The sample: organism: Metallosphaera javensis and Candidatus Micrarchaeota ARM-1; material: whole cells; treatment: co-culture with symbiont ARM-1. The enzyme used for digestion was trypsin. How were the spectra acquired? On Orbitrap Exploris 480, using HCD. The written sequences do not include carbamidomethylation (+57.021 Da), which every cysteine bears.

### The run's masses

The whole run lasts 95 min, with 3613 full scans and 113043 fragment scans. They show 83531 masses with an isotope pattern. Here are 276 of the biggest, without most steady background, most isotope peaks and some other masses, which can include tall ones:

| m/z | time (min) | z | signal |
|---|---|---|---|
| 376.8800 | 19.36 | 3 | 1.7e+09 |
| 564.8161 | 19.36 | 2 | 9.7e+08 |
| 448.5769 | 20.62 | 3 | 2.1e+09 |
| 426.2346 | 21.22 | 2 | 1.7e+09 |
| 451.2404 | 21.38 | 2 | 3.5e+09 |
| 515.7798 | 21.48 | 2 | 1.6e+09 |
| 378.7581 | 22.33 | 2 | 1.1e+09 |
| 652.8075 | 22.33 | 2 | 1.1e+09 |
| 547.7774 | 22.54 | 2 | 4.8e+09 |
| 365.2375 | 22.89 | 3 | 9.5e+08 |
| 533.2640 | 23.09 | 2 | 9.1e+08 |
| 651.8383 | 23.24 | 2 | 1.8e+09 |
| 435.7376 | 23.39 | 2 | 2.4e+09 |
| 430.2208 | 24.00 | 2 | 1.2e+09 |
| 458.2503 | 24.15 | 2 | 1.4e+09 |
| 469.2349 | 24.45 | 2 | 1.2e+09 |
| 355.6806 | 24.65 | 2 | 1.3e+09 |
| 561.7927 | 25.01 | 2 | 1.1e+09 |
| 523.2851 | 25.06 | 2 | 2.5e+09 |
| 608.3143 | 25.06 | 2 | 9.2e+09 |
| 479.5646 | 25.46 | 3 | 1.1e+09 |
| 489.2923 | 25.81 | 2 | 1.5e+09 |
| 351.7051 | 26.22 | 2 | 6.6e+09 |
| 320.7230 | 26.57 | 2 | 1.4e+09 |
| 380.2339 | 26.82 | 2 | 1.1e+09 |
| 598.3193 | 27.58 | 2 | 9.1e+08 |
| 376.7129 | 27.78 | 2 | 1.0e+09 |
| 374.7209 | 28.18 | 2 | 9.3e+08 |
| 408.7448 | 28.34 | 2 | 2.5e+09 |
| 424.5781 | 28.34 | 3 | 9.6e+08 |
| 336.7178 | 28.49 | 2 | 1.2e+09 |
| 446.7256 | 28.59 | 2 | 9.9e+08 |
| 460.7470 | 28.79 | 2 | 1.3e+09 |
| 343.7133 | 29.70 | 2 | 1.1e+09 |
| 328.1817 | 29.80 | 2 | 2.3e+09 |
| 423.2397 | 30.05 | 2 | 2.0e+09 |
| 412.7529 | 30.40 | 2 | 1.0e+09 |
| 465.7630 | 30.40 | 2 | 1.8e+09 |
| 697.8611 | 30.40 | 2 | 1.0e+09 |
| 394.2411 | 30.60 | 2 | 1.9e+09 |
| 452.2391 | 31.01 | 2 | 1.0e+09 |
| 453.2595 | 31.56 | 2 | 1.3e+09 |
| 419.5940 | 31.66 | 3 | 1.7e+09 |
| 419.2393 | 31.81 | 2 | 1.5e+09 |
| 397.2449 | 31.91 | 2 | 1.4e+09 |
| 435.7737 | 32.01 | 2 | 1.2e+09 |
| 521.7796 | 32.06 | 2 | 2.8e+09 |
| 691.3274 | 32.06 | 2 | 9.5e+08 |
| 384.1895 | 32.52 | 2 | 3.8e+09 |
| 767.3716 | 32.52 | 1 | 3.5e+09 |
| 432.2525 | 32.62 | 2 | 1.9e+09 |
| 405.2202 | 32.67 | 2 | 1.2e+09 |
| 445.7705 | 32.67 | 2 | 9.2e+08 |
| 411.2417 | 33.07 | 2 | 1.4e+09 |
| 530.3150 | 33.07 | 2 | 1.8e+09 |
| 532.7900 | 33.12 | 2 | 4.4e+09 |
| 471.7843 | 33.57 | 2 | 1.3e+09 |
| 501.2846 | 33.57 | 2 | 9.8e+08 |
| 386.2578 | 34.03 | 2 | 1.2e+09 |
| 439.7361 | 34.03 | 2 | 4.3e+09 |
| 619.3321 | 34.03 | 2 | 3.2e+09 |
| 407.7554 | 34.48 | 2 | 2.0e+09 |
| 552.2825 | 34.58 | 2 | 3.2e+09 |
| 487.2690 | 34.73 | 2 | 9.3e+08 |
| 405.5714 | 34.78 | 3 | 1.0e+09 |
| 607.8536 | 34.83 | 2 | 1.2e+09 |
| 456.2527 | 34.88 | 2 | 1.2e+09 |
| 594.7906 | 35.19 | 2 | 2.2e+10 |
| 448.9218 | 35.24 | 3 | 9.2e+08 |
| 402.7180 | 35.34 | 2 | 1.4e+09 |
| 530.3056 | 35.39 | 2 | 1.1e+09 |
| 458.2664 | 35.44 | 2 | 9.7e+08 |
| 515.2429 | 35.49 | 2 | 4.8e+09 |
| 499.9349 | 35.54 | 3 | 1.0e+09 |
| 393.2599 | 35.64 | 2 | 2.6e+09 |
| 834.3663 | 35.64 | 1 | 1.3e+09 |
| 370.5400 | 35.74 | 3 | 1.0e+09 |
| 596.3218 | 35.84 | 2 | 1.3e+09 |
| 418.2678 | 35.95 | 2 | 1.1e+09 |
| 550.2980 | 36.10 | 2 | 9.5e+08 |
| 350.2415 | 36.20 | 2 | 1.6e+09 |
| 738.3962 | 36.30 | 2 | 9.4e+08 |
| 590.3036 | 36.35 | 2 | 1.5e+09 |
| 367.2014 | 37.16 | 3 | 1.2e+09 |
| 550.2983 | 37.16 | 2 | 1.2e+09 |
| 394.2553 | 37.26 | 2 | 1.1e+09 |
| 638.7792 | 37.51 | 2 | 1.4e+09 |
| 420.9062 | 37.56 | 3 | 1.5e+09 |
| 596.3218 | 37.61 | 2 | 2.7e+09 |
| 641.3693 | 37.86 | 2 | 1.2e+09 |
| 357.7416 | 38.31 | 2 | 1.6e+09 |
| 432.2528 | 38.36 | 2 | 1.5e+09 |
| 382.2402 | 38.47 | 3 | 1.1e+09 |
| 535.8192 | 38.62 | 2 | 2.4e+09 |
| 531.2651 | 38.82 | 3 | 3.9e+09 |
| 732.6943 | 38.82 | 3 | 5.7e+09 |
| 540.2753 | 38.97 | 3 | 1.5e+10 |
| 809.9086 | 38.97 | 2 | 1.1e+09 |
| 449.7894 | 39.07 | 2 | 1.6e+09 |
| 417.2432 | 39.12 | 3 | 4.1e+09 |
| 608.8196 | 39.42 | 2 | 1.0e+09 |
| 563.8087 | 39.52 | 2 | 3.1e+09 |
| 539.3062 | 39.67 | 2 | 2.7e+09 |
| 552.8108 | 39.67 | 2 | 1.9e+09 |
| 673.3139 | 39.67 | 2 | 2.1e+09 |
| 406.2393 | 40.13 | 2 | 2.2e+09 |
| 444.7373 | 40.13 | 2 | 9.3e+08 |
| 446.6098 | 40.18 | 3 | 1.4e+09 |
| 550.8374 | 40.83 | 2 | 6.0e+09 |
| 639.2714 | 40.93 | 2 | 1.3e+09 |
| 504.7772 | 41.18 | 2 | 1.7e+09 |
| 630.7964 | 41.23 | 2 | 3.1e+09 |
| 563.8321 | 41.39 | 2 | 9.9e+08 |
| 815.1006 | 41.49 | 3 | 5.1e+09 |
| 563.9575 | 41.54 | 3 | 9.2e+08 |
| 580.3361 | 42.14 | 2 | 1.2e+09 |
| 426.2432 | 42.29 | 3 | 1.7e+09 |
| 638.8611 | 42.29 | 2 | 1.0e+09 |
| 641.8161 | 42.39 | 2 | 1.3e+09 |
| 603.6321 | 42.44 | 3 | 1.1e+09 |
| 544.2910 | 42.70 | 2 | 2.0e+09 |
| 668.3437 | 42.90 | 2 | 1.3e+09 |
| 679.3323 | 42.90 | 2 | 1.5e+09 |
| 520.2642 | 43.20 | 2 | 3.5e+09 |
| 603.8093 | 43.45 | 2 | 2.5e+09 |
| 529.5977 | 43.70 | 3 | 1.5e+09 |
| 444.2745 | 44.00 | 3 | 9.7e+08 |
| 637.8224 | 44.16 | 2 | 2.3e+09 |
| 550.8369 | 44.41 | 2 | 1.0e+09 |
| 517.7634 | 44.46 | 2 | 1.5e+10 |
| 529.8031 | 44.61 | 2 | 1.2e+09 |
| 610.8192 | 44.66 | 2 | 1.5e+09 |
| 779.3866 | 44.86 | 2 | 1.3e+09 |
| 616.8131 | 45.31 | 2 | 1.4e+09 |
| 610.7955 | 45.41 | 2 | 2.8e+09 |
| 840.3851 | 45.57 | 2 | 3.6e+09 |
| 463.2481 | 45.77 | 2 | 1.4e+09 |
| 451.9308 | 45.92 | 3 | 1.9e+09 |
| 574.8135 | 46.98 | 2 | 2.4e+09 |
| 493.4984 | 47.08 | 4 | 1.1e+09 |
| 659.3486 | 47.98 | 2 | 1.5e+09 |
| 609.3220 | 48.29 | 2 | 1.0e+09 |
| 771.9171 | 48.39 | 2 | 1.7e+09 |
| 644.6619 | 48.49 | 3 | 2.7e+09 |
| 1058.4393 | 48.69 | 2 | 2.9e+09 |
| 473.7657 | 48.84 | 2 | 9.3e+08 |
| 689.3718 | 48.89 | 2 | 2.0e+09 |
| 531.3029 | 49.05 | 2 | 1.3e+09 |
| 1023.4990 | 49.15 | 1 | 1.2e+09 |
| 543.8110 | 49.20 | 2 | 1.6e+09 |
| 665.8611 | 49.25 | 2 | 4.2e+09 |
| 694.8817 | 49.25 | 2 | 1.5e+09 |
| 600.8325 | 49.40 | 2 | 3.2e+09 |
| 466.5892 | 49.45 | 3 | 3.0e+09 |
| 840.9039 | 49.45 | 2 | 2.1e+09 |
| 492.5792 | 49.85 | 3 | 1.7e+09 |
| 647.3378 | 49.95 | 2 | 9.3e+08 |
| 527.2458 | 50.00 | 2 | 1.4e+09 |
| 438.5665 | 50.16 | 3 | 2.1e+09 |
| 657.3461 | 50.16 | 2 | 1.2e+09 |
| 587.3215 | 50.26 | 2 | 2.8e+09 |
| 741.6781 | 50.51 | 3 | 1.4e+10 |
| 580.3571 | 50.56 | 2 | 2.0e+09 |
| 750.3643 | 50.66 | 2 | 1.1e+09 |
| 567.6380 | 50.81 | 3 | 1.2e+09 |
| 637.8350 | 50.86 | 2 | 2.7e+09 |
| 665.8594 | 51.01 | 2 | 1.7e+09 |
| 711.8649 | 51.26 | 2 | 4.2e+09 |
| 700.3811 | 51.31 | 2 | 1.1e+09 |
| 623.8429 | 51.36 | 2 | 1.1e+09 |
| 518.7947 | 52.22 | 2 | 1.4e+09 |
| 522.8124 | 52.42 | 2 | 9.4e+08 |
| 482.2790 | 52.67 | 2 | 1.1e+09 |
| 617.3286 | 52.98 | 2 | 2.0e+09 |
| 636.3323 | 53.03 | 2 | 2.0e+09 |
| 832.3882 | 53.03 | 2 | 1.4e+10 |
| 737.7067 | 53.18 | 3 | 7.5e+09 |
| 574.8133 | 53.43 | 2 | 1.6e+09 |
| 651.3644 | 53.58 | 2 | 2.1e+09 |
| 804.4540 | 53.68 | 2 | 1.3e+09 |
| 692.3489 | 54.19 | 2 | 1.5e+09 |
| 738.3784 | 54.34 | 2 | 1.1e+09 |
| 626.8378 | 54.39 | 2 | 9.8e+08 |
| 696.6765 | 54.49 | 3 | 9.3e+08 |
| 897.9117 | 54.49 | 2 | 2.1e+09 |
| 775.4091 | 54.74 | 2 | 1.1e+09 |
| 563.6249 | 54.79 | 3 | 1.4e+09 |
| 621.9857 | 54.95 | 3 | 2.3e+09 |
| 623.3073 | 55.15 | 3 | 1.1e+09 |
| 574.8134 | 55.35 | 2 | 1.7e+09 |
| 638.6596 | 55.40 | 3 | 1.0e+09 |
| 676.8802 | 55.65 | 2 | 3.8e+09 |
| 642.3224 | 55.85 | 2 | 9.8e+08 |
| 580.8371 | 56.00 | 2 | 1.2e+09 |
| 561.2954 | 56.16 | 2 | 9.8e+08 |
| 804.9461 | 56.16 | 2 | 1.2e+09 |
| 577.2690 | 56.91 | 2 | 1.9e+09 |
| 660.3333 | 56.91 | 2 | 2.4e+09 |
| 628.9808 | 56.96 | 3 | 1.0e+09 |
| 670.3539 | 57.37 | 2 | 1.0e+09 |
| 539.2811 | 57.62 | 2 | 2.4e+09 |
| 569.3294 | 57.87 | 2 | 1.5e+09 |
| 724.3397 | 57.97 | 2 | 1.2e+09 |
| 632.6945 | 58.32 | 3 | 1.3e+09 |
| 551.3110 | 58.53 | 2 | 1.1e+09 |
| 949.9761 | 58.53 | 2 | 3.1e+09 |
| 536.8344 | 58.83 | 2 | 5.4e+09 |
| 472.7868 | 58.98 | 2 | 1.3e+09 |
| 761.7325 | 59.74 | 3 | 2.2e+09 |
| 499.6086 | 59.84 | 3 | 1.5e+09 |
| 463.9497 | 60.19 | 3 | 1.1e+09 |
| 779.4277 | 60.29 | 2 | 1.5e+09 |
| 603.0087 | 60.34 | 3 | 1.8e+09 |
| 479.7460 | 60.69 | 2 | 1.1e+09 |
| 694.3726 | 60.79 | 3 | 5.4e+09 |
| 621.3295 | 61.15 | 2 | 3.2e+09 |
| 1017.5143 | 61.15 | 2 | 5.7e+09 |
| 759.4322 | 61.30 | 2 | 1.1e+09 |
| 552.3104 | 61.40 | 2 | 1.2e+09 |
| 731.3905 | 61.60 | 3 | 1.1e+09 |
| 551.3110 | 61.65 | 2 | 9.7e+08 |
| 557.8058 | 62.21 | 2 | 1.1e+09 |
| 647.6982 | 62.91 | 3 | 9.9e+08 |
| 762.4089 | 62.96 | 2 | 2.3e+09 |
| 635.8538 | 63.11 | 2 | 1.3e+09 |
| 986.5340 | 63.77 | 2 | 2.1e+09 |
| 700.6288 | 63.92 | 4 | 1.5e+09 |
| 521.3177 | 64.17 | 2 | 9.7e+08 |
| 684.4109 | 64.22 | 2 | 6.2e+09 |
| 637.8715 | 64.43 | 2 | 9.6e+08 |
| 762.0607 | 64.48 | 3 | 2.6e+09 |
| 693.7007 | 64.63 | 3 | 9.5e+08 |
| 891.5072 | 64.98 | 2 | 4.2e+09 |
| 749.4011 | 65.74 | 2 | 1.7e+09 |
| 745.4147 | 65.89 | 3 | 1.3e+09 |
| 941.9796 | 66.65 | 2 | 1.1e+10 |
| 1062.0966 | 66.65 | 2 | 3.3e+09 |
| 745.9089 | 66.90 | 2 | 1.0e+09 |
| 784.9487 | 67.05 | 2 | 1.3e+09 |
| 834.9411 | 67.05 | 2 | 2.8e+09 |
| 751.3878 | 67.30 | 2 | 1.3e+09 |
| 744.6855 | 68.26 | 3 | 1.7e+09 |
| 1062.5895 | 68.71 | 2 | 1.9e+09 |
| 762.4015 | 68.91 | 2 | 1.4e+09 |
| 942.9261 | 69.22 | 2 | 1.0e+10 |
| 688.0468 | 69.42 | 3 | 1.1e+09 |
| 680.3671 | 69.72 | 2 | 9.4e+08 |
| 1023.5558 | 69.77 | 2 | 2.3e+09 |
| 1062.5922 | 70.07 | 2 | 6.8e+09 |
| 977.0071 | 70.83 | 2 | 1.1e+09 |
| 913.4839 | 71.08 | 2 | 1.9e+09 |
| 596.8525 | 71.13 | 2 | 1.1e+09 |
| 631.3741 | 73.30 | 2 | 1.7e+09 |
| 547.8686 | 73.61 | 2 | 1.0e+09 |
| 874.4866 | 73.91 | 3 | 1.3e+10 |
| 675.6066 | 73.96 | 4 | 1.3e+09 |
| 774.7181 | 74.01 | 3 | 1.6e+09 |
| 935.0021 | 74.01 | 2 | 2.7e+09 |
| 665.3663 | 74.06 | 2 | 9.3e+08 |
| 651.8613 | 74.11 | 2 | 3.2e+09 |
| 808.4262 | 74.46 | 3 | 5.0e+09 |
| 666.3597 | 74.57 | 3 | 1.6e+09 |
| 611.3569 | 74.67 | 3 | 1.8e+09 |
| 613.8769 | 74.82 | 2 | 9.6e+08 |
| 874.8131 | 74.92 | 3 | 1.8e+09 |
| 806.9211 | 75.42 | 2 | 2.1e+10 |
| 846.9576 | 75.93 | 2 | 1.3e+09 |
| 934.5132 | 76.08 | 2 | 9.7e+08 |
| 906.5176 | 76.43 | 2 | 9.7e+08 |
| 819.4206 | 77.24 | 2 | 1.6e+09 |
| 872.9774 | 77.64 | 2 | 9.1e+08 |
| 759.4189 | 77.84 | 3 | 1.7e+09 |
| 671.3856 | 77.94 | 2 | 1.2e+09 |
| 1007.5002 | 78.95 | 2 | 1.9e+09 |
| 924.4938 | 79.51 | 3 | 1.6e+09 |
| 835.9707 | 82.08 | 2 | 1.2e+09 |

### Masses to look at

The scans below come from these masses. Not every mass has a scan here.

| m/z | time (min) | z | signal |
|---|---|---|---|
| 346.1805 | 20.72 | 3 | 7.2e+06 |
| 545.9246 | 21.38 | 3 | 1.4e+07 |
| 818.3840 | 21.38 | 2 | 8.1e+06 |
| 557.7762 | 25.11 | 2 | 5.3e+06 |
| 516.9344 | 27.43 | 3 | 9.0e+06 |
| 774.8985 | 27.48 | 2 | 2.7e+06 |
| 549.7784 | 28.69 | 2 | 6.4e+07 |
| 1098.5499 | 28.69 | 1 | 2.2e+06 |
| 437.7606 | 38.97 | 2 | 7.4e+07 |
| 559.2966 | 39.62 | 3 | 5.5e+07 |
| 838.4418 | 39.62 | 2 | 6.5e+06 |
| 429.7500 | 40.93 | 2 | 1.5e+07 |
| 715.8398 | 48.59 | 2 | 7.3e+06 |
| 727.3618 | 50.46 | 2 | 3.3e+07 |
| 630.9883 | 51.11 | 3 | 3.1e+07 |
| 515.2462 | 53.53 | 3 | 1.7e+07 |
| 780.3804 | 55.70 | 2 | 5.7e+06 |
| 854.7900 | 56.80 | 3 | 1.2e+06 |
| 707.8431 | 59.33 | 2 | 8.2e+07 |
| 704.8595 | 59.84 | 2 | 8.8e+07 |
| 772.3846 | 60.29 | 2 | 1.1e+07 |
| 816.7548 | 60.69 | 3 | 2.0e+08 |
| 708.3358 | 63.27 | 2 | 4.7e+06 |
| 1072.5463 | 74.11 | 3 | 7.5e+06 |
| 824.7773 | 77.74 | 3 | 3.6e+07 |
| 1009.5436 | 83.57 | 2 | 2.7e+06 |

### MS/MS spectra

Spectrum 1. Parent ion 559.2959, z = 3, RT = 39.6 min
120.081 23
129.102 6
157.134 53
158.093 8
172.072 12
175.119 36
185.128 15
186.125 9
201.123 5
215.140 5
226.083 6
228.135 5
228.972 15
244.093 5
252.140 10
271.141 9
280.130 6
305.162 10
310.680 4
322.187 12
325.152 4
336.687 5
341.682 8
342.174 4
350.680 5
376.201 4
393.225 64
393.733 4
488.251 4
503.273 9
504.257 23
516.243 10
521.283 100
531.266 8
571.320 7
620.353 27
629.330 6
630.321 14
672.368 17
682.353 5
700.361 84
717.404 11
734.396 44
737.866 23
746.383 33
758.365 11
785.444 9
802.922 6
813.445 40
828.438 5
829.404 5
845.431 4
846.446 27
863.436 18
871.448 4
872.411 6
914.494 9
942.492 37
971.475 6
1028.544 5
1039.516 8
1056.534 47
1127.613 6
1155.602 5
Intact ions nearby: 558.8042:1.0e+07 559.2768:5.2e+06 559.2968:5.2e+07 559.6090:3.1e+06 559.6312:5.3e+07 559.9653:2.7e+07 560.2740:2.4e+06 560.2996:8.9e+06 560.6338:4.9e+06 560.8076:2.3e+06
Leading candidate: ALT[Formyl]KEEIENVQAFR (85%)
Fragment annotation: {"imm F": 120.08, "a2": 157.13, "y1-NH3": 158.09, "y1": 175.12, "b2": 185.13, "internal EN-H2O": 226.08, "internal VQ": 228.14, "internal EN": 244.09, "y2-NH3": 305.16, "y5++": 310.68, "y2": 322.19, "b6++": 350.68, "y3-NH3": 376.20, "y3": 393.23, "y4-H2O": 503.27, "y4-NH3": 504.26, "y4": 521.28, "b5": 571.32, "y5": 620.35, "b6-H2O": 682.35, "b6": 700.36, "y6": 734.40, "y12-NH3++": 737.87, "y12++": 746.38, "a7": 785.44, "y13++": 802.92, "b7": 813.45, "y7-H2O": 845.43, "y7": 863.44, "b8": 942.49, "b9": 1056.53, "b10": 1155.60}

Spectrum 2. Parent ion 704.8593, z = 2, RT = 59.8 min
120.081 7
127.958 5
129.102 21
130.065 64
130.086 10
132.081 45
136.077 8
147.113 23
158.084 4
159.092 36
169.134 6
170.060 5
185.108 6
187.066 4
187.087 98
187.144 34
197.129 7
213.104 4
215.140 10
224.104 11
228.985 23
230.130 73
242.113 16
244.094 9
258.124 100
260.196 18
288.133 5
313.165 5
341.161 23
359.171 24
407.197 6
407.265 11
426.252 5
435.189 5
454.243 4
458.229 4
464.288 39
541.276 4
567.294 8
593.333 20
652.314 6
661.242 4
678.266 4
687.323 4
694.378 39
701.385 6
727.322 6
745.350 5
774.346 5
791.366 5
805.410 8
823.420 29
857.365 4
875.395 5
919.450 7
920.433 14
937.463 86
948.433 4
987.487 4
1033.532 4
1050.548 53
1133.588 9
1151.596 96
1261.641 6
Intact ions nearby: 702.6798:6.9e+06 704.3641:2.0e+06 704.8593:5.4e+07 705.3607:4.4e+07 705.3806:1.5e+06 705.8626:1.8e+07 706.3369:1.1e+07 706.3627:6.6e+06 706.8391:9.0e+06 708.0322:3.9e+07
Leading candidate: unknown

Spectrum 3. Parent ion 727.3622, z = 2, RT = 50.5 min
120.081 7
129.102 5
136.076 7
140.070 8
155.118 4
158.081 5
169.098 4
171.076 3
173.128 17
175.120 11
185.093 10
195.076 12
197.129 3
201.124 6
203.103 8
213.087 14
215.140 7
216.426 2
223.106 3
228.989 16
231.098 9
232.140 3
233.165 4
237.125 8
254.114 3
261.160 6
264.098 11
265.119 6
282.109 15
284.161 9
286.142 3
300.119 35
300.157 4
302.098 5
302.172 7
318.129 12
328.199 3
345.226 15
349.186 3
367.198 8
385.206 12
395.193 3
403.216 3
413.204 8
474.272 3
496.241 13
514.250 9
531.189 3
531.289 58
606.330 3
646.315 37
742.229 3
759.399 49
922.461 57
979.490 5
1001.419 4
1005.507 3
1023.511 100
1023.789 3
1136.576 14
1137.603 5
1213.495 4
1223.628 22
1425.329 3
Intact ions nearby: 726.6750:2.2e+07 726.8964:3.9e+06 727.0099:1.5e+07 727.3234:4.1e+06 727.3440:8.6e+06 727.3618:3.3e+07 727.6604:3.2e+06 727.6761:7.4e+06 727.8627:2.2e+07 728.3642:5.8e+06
Leading candidate: ETSITYIDGELGR (99%)
Fragment annotation: {"imm Y": 136.08, "internal SI-CO": 173.13, "y1": 175.12, "internal IT-H2O": 197.13, "internal SI": 201.12, "a2": 203.10, "b2-H2O": 213.09, "internal IT": 215.14, "b2": 231.10, "y2": 232.14, "internal TY-CO": 237.13, "internal TY": 265.12, "internal TSI-H2O": 284.16, "internal IDG": 286.14, "b3-H2O": 300.12, "internal GEL": 300.16, "internal DGE": 302.10, "internal TSI": 302.17, "b3": 318.13, "y3-NH3": 328.20, "y3": 345.23, "internal TSIT": 403.22, "b4-H2O": 413.20, "y4": 474.27, "b5-H2O": 514.25, "y5": 531.29, "y6": 646.32, "y7": 759.40, "y8": 922.46, "y9-H2O": 1005.51, "y9": 1023.51, "y11": 1223.63}

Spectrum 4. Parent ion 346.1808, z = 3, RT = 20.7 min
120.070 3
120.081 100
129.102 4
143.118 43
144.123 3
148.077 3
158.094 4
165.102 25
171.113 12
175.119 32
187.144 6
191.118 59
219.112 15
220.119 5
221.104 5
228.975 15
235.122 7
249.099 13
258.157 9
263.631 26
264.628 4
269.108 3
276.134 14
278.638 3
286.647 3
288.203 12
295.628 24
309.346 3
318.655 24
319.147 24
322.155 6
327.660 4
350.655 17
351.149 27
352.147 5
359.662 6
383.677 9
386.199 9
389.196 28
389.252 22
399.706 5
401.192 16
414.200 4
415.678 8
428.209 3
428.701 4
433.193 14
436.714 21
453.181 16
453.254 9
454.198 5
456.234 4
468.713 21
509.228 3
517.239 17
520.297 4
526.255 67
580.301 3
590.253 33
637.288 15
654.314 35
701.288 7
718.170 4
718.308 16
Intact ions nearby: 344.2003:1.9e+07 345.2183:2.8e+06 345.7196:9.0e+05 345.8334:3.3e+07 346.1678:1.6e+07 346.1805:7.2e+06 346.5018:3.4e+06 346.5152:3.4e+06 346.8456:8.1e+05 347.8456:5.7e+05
Leading candidate: unknown

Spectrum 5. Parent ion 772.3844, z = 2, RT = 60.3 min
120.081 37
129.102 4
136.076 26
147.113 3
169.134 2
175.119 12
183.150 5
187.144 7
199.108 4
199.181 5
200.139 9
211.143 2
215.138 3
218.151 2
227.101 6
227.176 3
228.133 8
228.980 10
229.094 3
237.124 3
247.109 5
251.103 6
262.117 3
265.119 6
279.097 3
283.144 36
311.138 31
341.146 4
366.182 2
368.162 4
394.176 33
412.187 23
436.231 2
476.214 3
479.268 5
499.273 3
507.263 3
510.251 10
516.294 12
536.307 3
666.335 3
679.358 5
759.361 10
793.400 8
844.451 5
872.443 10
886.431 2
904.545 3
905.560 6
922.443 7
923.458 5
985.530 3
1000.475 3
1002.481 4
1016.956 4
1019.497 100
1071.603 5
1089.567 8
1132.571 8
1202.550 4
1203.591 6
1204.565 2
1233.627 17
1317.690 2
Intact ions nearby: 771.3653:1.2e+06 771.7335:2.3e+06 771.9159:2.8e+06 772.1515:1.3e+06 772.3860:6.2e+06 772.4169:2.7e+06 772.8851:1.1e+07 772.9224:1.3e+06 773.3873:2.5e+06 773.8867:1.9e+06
Leading candidate: FYTLPENYPMIR (99%)
Fragment annotation: {"imm F": 120.08, "imm Y": 136.08, "y1": 175.12, "internal LP-CO": 183.15, "internal TL-CO": 187.14, "internal PE-CO": 199.11, "internal LP": 211.14, "internal TL": 215.14, "internal PE": 227.10, "internal YT-CO": 237.12, "internal YT-H2O": 247.11, "internal YT": 265.12, "a2": 283.14, "b2": 311.14, "internal PEN": 341.15, "b3-H2O": 394.18, "b3": 412.19, "y4-NH3": 499.27, "b4-H2O": 507.26, "y8++": 510.25, "y4": 516.29, "y5": 679.36, "y6": 793.40, "y7": 922.44, "y8": 1019.50, "y9": 1132.57, "y10": 1233.63}

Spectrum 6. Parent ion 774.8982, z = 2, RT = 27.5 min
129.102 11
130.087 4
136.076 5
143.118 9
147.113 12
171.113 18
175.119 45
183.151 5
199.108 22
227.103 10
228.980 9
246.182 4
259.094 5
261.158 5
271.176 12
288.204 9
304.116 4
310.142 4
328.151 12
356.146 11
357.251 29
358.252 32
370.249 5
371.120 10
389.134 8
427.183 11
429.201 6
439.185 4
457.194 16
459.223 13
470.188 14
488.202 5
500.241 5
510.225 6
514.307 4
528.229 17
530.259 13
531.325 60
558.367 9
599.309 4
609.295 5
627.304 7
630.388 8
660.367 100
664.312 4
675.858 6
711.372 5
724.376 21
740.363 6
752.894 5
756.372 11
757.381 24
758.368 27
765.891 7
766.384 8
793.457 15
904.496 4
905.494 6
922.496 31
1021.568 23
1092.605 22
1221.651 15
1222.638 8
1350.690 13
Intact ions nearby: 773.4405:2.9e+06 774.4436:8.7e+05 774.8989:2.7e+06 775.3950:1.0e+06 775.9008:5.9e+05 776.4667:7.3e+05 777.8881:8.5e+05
Leading candidate: TPEEAVEYVK[Methyl]QNK (85%)
Fragment annotation: {"y1-H2O": 129.10, "y1-NH3": 130.09, "imm Y": 136.08, "y1": 147.11, "a2": 171.11, "b2": 199.11, "internal PE": 227.10, "internal EE": 259.09, "y2": 261.16, "internal K[Methyl]Q": 271.18, "b3-H2O": 310.14, "b3": 328.15, "internal PEE": 356.15, "internal PEEA": 427.18, "a4": 429.20, "b4-H2O": 439.19, "b4": 457.19, "b5": 528.23, "y4": 531.33, "b6": 627.30, "y5": 630.39, "y12++": 724.38, "precursor-H2O++": 765.89, "precursor-NH3++": 766.38, "y6": 793.46, "y7-H2O": 904.50, "y7": 922.50, "y8": 1021.57, "y9": 1092.61, "y10": 1221.65, "y11": 1350.69}

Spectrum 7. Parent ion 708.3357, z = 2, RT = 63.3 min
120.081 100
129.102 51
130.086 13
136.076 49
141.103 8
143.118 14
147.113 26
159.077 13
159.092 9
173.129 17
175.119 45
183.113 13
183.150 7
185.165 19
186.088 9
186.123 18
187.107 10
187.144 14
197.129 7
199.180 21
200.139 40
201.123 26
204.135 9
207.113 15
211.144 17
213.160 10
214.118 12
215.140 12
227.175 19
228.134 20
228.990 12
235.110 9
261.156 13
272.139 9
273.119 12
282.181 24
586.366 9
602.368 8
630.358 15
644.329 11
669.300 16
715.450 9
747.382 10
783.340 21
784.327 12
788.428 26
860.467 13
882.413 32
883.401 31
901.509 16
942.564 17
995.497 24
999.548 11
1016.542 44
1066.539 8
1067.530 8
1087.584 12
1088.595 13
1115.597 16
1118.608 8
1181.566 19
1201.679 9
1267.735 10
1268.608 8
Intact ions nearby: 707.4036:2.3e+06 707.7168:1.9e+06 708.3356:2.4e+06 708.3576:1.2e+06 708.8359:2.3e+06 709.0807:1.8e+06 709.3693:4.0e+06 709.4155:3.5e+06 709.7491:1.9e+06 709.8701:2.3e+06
Leading candidate: FSN[Deamidated]AIVNTFMDR (90%); or FSNAIVN[Deamidated]TFMDR (5%)
These differ only in where the modification sits.
Fragment annotation for the first candidate: {"imm F": 120.08, "y1": 175.12, "a2": 207.11, "b2": 235.11, "y2-H2O": 272.14, "y2-NH3": 273.12, "y5": 669.30, "b7": 747.38, "y6": 783.34, "y7": 882.41, "b9": 995.50, "y9": 1066.54, "y10": 1181.57, "y11": 1268.61}

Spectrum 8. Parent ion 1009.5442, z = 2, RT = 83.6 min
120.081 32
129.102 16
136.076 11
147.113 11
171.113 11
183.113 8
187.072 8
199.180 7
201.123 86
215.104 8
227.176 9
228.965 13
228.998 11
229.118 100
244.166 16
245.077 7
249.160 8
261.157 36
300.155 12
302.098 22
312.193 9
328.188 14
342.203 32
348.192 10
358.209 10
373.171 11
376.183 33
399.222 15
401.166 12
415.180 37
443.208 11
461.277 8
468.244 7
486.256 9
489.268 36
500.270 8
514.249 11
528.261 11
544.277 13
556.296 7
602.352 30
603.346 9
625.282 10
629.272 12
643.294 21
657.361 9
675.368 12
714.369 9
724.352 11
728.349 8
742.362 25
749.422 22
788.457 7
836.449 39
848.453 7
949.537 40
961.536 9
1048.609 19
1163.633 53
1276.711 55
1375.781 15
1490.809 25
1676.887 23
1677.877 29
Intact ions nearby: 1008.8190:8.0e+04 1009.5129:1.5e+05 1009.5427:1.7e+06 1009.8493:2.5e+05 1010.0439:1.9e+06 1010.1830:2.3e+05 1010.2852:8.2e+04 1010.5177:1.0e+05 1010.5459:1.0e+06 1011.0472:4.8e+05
Leading candidate: DLLGEDVIDVLSFLLDNK (90%)
Fragment annotation: {"imm F": 120.08, "y1-H2O": 129.10, "y1": 147.11, "internal LG": 171.11, "internal GE": 187.07, "internal LL-CO": 199.18, "a2": 201.12, "internal DV": 215.10, "internal LL": 227.18, "b2": 229.12, "internal ED": 245.08, "y2": 261.16, "internal LGE": 300.16, "internal GED": 302.10, "internal DVI": 328.19, "b3": 342.20, "internal LSF": 348.19, "y3": 376.18, "b4": 399.22, "internal GEDV": 401.17, "internal LGED": 415.18, "internal LSFL": 461.28, "y4": 489.27, "a5": 500.27, "b5": 528.26, "y5": 602.35, "b6-H2O": 625.28, "b6": 643.29, "a7": 714.37, "b7-H2O": 724.35, "b7": 742.36, "y6": 749.42, "y7": 836.45, "y8": 949.54, "y9": 1048.61, "y10": 1163.63, "y11": 1276.71, "y12": 1375.78, "y13": 1490.81, "y15": 1676.89, "y15 M+1": 1677.88}

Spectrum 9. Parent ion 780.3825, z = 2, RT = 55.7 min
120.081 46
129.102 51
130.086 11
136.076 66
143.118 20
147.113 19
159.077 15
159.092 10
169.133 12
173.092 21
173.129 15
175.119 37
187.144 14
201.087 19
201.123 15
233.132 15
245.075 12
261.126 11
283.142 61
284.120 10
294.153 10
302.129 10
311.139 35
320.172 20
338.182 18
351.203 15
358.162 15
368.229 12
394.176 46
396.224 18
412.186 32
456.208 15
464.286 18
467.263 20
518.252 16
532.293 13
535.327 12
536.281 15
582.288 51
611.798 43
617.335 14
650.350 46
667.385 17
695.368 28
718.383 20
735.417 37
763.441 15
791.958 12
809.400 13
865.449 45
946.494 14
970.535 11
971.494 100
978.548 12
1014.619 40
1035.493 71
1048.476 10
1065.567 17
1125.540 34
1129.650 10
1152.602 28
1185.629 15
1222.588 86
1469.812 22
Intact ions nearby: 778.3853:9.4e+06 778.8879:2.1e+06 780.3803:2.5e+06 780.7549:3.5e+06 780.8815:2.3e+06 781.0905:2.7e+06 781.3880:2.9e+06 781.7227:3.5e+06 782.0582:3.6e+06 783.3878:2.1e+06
Compared with scan 5, the neutral mass is about 16.00 Da heavier. Recurring here: that scan's b2, b3 and y1. Moved by the same mass, divided by the ion's charge: that scan's y4 to 532.29, y6 to 809.40, y8 to 1035.49, y8++ to 518.25.
Leading candidate: FYTLPENYPM[Oxidation]IR (99%)
Fragment annotation: {"imm F": 120.08, "imm Y": 136.08, "y1": 175.12, "a2": 283.14, "b2": 311.14, "b3-H2O": 394.18, "b3": 412.19, "y8++": 518.25, "y4": 532.29, "y6": 809.40, "y8-CH4SO": 971.49, "y8": 1035.49, "b9": 1125.54, "y10-CH4SO": 1185.63}

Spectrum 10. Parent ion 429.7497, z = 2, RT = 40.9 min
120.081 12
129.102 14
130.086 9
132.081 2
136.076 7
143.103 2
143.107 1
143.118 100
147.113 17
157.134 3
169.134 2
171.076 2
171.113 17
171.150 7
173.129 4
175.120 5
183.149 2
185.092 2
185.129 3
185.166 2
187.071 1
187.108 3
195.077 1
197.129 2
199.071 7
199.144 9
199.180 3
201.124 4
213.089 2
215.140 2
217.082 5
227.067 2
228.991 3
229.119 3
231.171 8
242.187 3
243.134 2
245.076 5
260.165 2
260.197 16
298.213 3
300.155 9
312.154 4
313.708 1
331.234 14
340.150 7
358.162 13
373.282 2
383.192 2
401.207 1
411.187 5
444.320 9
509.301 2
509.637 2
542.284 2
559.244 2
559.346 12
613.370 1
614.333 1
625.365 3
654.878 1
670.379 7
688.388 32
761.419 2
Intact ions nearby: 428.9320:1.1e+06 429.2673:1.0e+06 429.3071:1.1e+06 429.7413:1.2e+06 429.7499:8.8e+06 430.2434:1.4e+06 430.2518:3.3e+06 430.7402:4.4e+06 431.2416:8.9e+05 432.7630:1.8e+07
Leading candidate: GLEDIAIK (95%)
Fragment annotation: {"y1-H2O": 129.10, "y1-NH3": 130.09, "a2": 143.12, "y1": 147.11, "internal IA-CO": 157.13, "b2": 171.11, "internal IA": 185.13, "internal DI-CO": 201.12, "internal LE-CO": 215.14, "internal ED-CO": 217.08, "internal ED-H2O": 227.07, "internal DI": 229.12, "y2-H2O": 242.19, "internal LE": 243.13, "internal ED": 245.08, "y2": 260.20, "internal IAI": 298.21, "b3": 300.16, "y3": 331.23, "internal LED-H2O": 340.15, "internal LED": 358.16, "y4": 444.32, "y5": 559.35, "y6-H2O": 670.38, "y6": 688.39}

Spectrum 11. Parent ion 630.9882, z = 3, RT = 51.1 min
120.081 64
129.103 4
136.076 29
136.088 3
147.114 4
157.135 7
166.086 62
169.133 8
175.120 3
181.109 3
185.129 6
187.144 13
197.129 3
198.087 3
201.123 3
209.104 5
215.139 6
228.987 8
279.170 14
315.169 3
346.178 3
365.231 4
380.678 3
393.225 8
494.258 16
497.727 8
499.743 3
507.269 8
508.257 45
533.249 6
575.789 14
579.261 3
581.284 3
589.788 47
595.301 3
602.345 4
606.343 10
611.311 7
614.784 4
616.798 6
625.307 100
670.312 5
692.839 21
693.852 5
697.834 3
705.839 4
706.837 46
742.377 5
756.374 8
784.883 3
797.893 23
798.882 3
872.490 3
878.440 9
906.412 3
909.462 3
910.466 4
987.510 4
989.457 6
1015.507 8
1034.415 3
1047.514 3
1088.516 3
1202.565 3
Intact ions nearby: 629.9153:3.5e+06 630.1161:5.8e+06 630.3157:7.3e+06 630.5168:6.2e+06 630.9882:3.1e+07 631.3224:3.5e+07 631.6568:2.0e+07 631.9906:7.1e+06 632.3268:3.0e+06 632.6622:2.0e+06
Leading candidate: ALAHNVGGTGHYAYVTLF (99%)
Fragment annotation: {"imm F": 120.08, "imm Y": 136.08, "a2": 157.14, "y1": 166.09, "internal AH-CO": 181.11, "b2": 185.13, "internal TL-CO": 187.14, "internal TL-H2O": 197.13, "internal VT": 201.12, "internal AH": 209.10, "internal TL": 215.14, "y2": 279.17, "internal VGGT": 315.17, "a4": 365.23, "b4": 393.23, "b11-NH3++": 499.74, "b5": 507.27, "b11++": 508.26, "b12++": 589.79, "b6": 606.34, "b13-NH3++": 616.80, "b13++": 625.31, "b14-H2O++": 697.83, "b14++": 706.84, "b15++": 756.37, "b16-H2O++": 797.89, "b10": 878.44, "y17++": 910.47, "a11": 987.51, "b11": 1015.51}

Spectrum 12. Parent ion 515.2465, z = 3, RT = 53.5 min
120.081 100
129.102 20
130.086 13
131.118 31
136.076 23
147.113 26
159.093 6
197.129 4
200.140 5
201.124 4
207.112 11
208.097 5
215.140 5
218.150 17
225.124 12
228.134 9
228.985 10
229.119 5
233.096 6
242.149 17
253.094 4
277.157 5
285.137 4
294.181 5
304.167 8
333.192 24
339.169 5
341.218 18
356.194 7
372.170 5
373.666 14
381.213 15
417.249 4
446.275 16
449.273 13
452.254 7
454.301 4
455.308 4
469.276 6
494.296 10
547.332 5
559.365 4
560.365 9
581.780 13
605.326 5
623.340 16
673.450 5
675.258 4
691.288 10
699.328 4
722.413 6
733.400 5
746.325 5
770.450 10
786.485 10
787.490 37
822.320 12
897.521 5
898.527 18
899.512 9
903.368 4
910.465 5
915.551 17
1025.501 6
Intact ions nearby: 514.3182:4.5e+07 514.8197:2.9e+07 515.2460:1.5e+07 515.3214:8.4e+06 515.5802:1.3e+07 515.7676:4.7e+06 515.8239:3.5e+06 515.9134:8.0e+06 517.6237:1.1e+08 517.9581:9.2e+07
Leading candidate: FSFHDGMVELYAK (99%)
Fragment annotation: {"imm F": 120.08, "y1-H2O": 129.10, "y1-NH3": 130.09, "imm Y": 136.08, "y1": 147.11, "y2-H2O": 200.14, "y2-NH3": 201.12, "a2": 207.11, "y2": 218.15, "internal VE": 229.12, "internal HD": 253.09, "internal FH": 285.14, "y3": 381.21, "y4": 494.30, "y10++": 581.78, "y5-H2O": 605.33, "y5": 623.34, "b6": 691.29, "y6": 722.41, "b7": 822.32, "b8-H2O": 903.37, "y8": 910.47, "y9": 1025.50}

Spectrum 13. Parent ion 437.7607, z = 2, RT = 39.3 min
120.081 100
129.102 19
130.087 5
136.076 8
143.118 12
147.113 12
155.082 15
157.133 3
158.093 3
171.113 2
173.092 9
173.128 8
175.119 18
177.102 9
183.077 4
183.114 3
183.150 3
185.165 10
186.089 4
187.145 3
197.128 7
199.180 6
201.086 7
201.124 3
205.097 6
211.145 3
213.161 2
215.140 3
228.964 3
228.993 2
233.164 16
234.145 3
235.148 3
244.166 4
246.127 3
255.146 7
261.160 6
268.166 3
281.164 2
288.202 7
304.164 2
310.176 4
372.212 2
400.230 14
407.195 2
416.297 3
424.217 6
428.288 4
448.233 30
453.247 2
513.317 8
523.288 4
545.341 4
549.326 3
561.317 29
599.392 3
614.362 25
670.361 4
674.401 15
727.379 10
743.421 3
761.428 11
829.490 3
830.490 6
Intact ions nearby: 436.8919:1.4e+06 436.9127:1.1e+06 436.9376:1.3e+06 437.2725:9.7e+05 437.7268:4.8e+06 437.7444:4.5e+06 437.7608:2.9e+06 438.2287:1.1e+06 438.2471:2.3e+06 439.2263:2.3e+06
Leading candidate: IFTIGAPR (99%)
Fragment annotation: {"imm F": 120.08, "y1-NH3": 158.09, "y1": 175.12, "a2": 233.16, "y2-NH3": 255.15, "b2": 261.16, "y7-H2O++": 372.21, "y4": 400.23, "y5": 513.32, "y6": 614.36, "y7-H2O": 743.42, "y7": 761.43}

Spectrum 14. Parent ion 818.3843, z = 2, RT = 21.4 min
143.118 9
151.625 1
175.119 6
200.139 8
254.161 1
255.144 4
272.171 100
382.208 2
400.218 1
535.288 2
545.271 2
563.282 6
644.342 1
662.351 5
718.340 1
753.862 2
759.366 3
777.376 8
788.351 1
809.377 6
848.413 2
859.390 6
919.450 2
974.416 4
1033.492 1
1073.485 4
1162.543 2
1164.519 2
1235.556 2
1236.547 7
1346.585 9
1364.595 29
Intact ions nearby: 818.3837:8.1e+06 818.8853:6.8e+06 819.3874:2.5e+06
Leading candidate: EAGK[Methyl]YVDAANESDPR (90%)
Fragment annotation: {"y1": 175.12, "internal GK[Methyl]": 200.14, "y2-H2O": 254.16, "y2-NH3": 255.14, "y2": 272.17, "b4-H2O": 382.21, "b4": 400.22, "a5": 535.29, "b5-H2O": 545.27, "b5": 563.28, "b6-H2O": 644.34, "b6": 662.35, "y13++": 718.34, "y14++": 753.86, "b7-H2O": 759.37, "b7": 777.38, "y7": 788.35, "precursor-H2O++": 809.38, "b8": 848.41, "y8": 859.39, "b9": 919.45, "y9": 974.42, "b10": 1033.49, "y10": 1073.49, "b11": 1162.54, "y11": 1236.55, "b13-H2O": 1346.59, "b13": 1364.60}

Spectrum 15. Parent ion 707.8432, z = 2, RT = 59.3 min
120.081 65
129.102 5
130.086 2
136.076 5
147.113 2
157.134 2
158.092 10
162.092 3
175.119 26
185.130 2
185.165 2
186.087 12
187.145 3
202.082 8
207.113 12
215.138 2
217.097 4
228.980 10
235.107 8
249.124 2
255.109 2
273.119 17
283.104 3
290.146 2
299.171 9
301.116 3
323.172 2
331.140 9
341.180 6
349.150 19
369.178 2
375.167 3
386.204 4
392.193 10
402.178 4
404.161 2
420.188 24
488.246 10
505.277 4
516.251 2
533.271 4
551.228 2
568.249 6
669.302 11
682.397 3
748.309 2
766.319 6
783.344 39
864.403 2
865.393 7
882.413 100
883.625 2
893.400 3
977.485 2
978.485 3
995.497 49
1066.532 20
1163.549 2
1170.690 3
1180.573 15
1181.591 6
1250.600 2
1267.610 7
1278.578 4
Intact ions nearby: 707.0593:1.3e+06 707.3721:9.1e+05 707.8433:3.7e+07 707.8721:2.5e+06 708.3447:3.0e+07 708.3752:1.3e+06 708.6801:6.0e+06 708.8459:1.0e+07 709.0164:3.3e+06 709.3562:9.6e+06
Relative to scan 7, the neutral mass is about 0.98 Da lighter. Recurring here: scan 7's b2, y1, y5, y6, y7 and y9. Shifted by that mass: scan 7's y10 to 1180.57, y11 to 1267.61.
Leading candidate: FSNAIVNTFMDR (99%)
Fragment annotation: {"imm F": 120.08, "internal AI-CO": 157.13, "y1-NH3": 158.09, "y1": 175.12, "internal AI": 185.13, "internal NA": 186.09, "internal SN": 202.08, "a2": 207.11, "b2-H2O": 217.10, "b2": 235.11, "internal TF": 249.12, "y2-NH3": 273.12, "y2": 290.15, "internal NAI": 299.17, "b3-H2O": 331.14, "b3": 349.15, "internal SNAI": 386.20, "a4": 392.19, "b4-H2O": 402.18, "y3-NH3": 404.16, "b4": 420.19, "a5": 505.28, "b5": 533.27, "y4-NH3": 551.23, "y4": 568.25, "y5": 669.30, "y6-NH3": 766.32, "y6": 783.34, "y7-H2O": 864.40, "y7-NH3": 865.39, "y7": 882.41, "y8": 995.50, "y9": 1066.53, "y10-NH3": 1163.55, "y10": 1180.57, "y11": 1267.61}

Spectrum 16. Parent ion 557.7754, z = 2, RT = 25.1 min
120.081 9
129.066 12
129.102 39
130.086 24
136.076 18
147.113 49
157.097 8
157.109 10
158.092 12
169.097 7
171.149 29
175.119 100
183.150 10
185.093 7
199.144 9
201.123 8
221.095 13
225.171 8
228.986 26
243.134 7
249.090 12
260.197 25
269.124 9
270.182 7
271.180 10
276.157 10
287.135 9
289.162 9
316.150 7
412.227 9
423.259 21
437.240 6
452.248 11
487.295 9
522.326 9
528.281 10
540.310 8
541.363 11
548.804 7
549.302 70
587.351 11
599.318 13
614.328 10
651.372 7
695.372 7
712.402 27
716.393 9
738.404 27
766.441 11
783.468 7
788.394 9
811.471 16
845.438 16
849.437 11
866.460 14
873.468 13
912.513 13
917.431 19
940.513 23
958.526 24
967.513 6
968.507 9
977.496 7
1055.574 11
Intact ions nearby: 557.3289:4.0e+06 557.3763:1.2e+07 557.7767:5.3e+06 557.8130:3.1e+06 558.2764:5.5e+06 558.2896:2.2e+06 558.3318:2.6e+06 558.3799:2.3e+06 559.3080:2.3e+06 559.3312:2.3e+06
Leading candidate: M[Oxidation]TQSEVYLK (99%)
Fragment annotation: {"y1-H2O": 129.10, "y1-NH3": 130.09, "imm Y": 136.08, "y1": 147.11, "b2-CH4SO": 185.09, "a2": 221.10, "b2": 249.09, "y2": 260.20, "internal SEV": 316.15, "y3": 423.26, "y4": 522.33, "y5": 651.37, "y6": 738.40, "y7-NH3": 849.44, "y7": 866.46, "y8": 967.51}

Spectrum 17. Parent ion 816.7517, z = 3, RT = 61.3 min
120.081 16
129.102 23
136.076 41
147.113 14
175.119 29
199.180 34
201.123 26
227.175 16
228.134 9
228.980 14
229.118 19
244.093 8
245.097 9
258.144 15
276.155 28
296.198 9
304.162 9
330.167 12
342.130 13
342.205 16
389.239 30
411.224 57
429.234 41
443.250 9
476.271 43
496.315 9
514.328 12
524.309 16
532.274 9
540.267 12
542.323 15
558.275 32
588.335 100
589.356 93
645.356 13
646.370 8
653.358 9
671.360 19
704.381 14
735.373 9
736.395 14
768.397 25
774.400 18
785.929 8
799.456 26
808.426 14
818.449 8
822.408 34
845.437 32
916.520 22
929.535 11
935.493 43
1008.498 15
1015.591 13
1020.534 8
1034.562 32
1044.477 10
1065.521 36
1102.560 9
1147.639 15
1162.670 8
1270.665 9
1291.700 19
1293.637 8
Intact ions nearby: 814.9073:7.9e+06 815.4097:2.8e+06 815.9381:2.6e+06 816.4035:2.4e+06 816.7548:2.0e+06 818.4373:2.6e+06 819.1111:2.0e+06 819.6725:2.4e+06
Leading candidate: IISSIKDATPEDLGYAELVEER (99%)
Fragment annotation: {"imm Y": 136.08, "y1": 175.12, "a2": 199.18, "b2": 227.18, "b3-H2O": 296.20, "y2": 304.16, "internal PED": 342.13, "internal ELV": 342.21, "b5-H2O": 496.32, "b5": 514.33, "y4": 532.27, "y5": 645.36, "y6": 774.40, "y7": 845.44, "b9": 929.54, "y8": 1008.50, "y9": 1065.52, "b12": 1270.67, "y11": 1293.64}

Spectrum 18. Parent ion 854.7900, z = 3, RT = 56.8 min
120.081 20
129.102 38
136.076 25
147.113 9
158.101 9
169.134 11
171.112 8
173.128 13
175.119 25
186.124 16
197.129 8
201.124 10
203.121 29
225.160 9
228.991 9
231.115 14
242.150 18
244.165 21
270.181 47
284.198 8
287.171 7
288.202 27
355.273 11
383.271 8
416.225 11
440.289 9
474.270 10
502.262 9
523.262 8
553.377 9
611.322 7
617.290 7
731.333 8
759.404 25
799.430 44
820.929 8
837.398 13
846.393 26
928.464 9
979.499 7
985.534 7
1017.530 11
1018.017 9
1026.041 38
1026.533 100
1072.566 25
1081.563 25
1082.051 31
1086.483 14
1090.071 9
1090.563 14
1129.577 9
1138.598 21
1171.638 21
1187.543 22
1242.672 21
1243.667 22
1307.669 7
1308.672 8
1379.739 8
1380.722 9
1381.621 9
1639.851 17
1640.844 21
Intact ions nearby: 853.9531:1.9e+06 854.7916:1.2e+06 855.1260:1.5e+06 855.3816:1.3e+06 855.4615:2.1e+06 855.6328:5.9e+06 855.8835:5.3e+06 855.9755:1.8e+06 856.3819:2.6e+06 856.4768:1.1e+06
Leading candidate: GKTPPELIQQVIEYGK[Methyl]QGYSANK (35%)
Fragment annotation: {"y1-H2O": 129.10, "imm Y": 136.08, "y1": 147.11, "b2": 186.12, "b3": 287.17, "b9-NH3++": 474.27, "y20+++": 759.40, "b19++": 1072.57, "y19-NH3++": 1081.56, "y19++": 1090.07, "y10": 1129.58, "y20++": 1138.60}

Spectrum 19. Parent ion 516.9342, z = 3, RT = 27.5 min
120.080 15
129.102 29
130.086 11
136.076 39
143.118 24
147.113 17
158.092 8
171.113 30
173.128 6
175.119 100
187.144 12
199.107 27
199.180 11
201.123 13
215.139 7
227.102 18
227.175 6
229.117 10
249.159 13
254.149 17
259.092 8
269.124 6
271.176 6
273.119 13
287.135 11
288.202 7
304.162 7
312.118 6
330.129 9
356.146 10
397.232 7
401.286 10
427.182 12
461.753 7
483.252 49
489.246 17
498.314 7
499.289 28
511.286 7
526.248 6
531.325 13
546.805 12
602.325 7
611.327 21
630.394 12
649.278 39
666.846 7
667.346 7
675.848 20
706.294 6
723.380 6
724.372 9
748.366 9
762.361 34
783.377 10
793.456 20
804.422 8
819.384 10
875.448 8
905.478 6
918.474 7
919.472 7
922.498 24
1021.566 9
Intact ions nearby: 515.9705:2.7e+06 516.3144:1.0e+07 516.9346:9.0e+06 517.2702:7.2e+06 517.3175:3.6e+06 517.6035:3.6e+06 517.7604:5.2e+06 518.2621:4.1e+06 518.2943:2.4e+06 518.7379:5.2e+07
The same neutral mass as scan 6, at another charge and at about the same time. Recurring here: scan 6's b2, y1, y4, y5, y6, y7, y8 and y12++.
Leading candidate: TPEEAVEYVK[Methyl]QNK (85%)
Fragment annotation: {"y1-H2O": 129.10, "y1-NH3": 130.09, "imm Y": 136.08, "y1": 147.11, "a2": 171.11, "b2": 199.11, "internal EEA-H2O": 312.12, "internal EEA": 330.13, "internal PEE": 356.15, "y6++": 397.23, "internal PEEA": 427.18, "y7++": 461.75, "y12+++": 483.25, "y8++": 511.29, "internal PEEAV": 526.25, "y4": 531.33, "y9++": 546.81, "y10-H2O++": 602.33, "y10++": 611.33, "y5": 630.39, "y11-H2O++": 666.85, "y11-H2O++ M+1": 667.35, "y11++": 675.85, "y12++": 724.37, "y6": 793.46, "y7-NH3": 905.48, "y7": 922.50, "y8": 1021.57}

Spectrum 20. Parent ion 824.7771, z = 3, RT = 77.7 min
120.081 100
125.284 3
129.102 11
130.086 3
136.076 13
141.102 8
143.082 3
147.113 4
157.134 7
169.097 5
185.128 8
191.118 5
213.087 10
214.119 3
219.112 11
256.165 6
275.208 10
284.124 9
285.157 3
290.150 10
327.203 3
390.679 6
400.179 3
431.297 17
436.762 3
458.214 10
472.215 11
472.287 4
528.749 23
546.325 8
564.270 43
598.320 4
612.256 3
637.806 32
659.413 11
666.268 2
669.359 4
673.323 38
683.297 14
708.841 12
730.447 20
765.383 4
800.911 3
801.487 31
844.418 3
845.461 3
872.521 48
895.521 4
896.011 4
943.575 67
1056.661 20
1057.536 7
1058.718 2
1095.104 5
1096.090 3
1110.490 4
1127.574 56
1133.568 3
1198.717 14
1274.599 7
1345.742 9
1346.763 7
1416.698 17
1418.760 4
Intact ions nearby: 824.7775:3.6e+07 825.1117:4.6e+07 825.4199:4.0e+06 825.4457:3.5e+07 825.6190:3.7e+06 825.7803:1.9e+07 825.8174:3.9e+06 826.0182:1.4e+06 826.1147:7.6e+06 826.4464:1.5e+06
Leading candidate: APDPSTNPYLAFAAIAAAALDGVKK (98%)
Fragment annotation: {"imm F": 120.08, "y1-H2O": 129.10, "y1-NH3": 130.09, "imm Y": 136.08, "a2": 141.10, "internal AA": 143.08, "y1": 147.11, "internal LA-CO": 157.13, "b2": 169.10, "internal LA": 185.13, "internal AF-CO": 191.12, "internal PD": 213.09, "internal AAA": 214.12, "internal AF": 219.11, "internal AAI": 256.17, "y2": 275.21, "b3": 284.12, "internal AAAA": 285.16, "internal AFA": 290.15, "internal AAIA": 327.20, "y4": 431.30, "y9++": 436.76, "y10++": 472.29, "y5": 546.33, "y6": 659.41, "b7-NH3": 666.27, "b7": 683.30, "y7": 730.45, "y8": 801.49, "y9": 872.52, "y18++": 895.52, "y10": 943.58, "y11": 1056.66, "y22++": 1095.10, "b11-NH3": 1110.49, "y13": 1198.72, "b12": 1274.60, "b14": 1416.70}

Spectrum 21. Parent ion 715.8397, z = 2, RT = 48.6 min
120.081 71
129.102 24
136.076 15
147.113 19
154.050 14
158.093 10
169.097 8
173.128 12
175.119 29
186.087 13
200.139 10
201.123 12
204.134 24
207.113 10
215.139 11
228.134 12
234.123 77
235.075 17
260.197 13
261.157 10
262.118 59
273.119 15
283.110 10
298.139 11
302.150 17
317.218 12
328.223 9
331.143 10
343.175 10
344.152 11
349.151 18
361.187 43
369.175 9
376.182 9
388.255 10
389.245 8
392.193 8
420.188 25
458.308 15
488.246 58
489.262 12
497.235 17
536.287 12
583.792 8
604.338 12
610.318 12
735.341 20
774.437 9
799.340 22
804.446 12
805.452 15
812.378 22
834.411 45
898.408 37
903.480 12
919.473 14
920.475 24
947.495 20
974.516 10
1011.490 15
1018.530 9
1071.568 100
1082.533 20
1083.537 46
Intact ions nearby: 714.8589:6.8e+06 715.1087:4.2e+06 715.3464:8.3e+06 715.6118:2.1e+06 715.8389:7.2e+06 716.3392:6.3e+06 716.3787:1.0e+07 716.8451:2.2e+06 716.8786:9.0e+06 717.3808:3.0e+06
Against scan 15, this peptide measures about 15.99 Da heavier. The peaks in common include scan 15's b3, b4 and y1. Moved by the same mass: that scan's y6 to 799.34, y7 to 898.41, y8 to 1011.49, y9 to 1082.53.
Leading candidate: FSNAIVNTFM[Oxidation]DR (90%)
Fragment annotation: {"imm F": 120.08, "y1-NH3": 158.09, "y1": 175.12, "a2": 207.11, "y2-NH3": 273.12, "b3-H2O": 331.14, "b3": 349.15, "a4": 392.19, "b4": 420.19, "y6-CH4SO": 735.34, "y6": 799.34, "y7-CH4SO": 834.41, "y7": 898.41, "y8-CH4SO": 947.50, "y8": 1011.49, "y9-CH4SO": 1018.53, "y9": 1082.53}

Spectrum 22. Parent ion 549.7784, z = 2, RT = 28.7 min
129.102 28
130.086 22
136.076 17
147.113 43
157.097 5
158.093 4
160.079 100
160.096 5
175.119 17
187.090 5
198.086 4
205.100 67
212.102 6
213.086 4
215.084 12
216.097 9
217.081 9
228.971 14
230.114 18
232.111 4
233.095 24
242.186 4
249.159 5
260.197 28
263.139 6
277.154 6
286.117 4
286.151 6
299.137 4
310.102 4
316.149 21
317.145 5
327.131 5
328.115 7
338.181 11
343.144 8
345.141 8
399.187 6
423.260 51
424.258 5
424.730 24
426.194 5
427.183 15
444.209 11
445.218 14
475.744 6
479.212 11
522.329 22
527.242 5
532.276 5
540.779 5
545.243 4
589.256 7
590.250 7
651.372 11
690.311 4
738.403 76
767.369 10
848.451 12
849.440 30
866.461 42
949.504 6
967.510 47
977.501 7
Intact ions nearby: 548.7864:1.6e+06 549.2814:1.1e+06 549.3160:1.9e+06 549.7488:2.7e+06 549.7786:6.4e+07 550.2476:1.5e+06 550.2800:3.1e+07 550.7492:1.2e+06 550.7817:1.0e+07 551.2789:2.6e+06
Against scan 16, the neutral mass is about 15.99 Da lighter. Recurring here: that scan's y1, y2, y3, y4, y5, y6, y7 and y8. Moved by the same mass: scan 16's b2 to 233.10.
Leading candidate: MTQSEVYLK (99%)
Fragment annotation: {"y1-H2O": 129.10, "y1-NH3": 130.09, "imm Y": 136.08, "y1": 147.11, "internal QS-H2O": 198.09, "a2": 205.10, "internal TQ-H2O": 212.10, "b2-H2O": 215.08, "internal QS": 216.10, "internal SE": 217.08, "internal TQ": 230.11, "b2": 233.10, "y2-H2O": 242.19, "internal YL-CO": 249.16, "y2": 260.20, "internal VY": 263.14, "internal YL": 277.15, "internal TQS-H2O": 299.14, "internal SEV": 316.15, "internal TQS": 317.15, "internal QSE-H2O": 327.13, "b3-H2O": 343.14, "internal QSE": 345.14, "y3": 423.26, "y7-H2O++": 424.73, "internal QSEV": 444.21, "y8-NH3++": 475.74, "internal SEVY": 479.21, "y4": 522.33, "precursor-H2O++": 540.78, "y5": 651.37, "y6": 738.40, "y7-H2O": 848.45, "y7-NH3": 849.44, "y7": 866.46, "y8-H2O": 949.50, "y8": 967.51}

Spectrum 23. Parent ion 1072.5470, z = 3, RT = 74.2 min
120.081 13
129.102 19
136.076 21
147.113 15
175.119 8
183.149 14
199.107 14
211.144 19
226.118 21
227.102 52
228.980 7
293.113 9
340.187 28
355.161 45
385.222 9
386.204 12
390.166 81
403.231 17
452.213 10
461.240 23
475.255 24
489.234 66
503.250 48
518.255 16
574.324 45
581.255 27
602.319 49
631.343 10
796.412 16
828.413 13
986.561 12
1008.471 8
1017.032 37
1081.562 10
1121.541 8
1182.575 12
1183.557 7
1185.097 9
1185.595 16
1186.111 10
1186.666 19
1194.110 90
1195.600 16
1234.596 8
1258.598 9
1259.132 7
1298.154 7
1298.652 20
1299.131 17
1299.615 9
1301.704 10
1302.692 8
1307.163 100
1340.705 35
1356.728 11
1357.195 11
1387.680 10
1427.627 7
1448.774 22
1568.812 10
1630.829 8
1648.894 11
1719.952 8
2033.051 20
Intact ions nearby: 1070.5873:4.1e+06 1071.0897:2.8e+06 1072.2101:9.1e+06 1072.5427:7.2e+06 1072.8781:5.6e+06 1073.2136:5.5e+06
Leading candidate: IPEYTPE[Methyl]PLEPSEASIFDTVNK[Methyl]VIDQQK (65%); or IPEYTPEPLE[Methyl]PSEASIFDTVNK[Methyl]VIDQQK (20%)
These differ only in where the modification sits.
Fragment annotation for the first candidate: {"imm F": 120.08, "y1-H2O": 129.10, "imm Y": 136.08, "y1": 147.11, "a2": 183.15, "b2": 211.14, "b3": 340.19, "y3-H2O": 385.22, "y3-NH3": 386.20, "internal PEY": 390.17, "y3": 403.23, "a4": 475.26, "b4": 503.25, "y4": 518.26, "y5": 631.34, "y8": 986.56, "y18++": 1017.03, "y19++": 1081.56, "y10": 1186.67, "y23-NH3++": 1298.15, "y23-NH3++ M+1": 1298.65, "y11": 1301.70, "b24-H2O++": 1340.71, "y24++": 1357.20, "y12": 1448.77, "y14": 1648.89, "y18": 2033.05}

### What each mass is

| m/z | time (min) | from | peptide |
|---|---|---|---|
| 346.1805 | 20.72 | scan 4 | unknown |
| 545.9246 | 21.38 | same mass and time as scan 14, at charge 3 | EAGK[Methyl]YVDAANESDPR |
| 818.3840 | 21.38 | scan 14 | EAGK[Methyl]YVDAANESDPR |
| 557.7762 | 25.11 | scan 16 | M[Oxidation]TQSEVYLK |
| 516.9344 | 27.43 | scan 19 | TPEEAVEYVK[Methyl]QNK |
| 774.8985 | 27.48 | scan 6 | TPEEAVEYVK[Methyl]QNK |
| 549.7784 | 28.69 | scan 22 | MTQSEVYLK |
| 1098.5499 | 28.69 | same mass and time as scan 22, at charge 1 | MTQSEVYLK |
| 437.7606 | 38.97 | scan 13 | IFTIGAPR |
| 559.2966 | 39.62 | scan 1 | ALT[Formyl]KEEIENVQAFR |
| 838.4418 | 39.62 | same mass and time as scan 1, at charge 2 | ALT[Formyl]KEEIENVQAFR |
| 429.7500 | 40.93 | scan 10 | GLEDIAIK |
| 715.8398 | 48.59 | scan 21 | FSNAIVNTFM[Oxidation]DR |
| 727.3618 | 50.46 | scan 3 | ETSITYIDGELGR |
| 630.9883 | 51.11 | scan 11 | ALAHNVGGTGHYAYVTLF |
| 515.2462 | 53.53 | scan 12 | FSFHDGMVELYAK |
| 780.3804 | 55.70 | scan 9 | FYTLPENYPM[Oxidation]IR |
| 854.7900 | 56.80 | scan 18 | GKTPPELIQQVIEYGK[Methyl]QGYSANK (only a guess) |
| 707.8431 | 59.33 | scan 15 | FSNAIVNTFMDR |
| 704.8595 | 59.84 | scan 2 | unknown |
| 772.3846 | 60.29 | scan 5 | FYTLPENYPMIR |
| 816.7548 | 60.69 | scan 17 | IISSIKDATPEDLGYAELVEER |
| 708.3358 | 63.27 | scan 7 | FSN[Deamidated]AIVNTFMDR (site uncertain) |
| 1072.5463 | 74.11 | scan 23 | IPEYTPE[Methyl]PLEPSEASIFDTVNK[Methyl]VIDQQK (site uncertain) |
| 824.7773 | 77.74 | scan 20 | APDPSTNPYLAFAAIAAAALDGVKK |
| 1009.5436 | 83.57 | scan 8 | DLLGEDVIDVLSFLLDNK |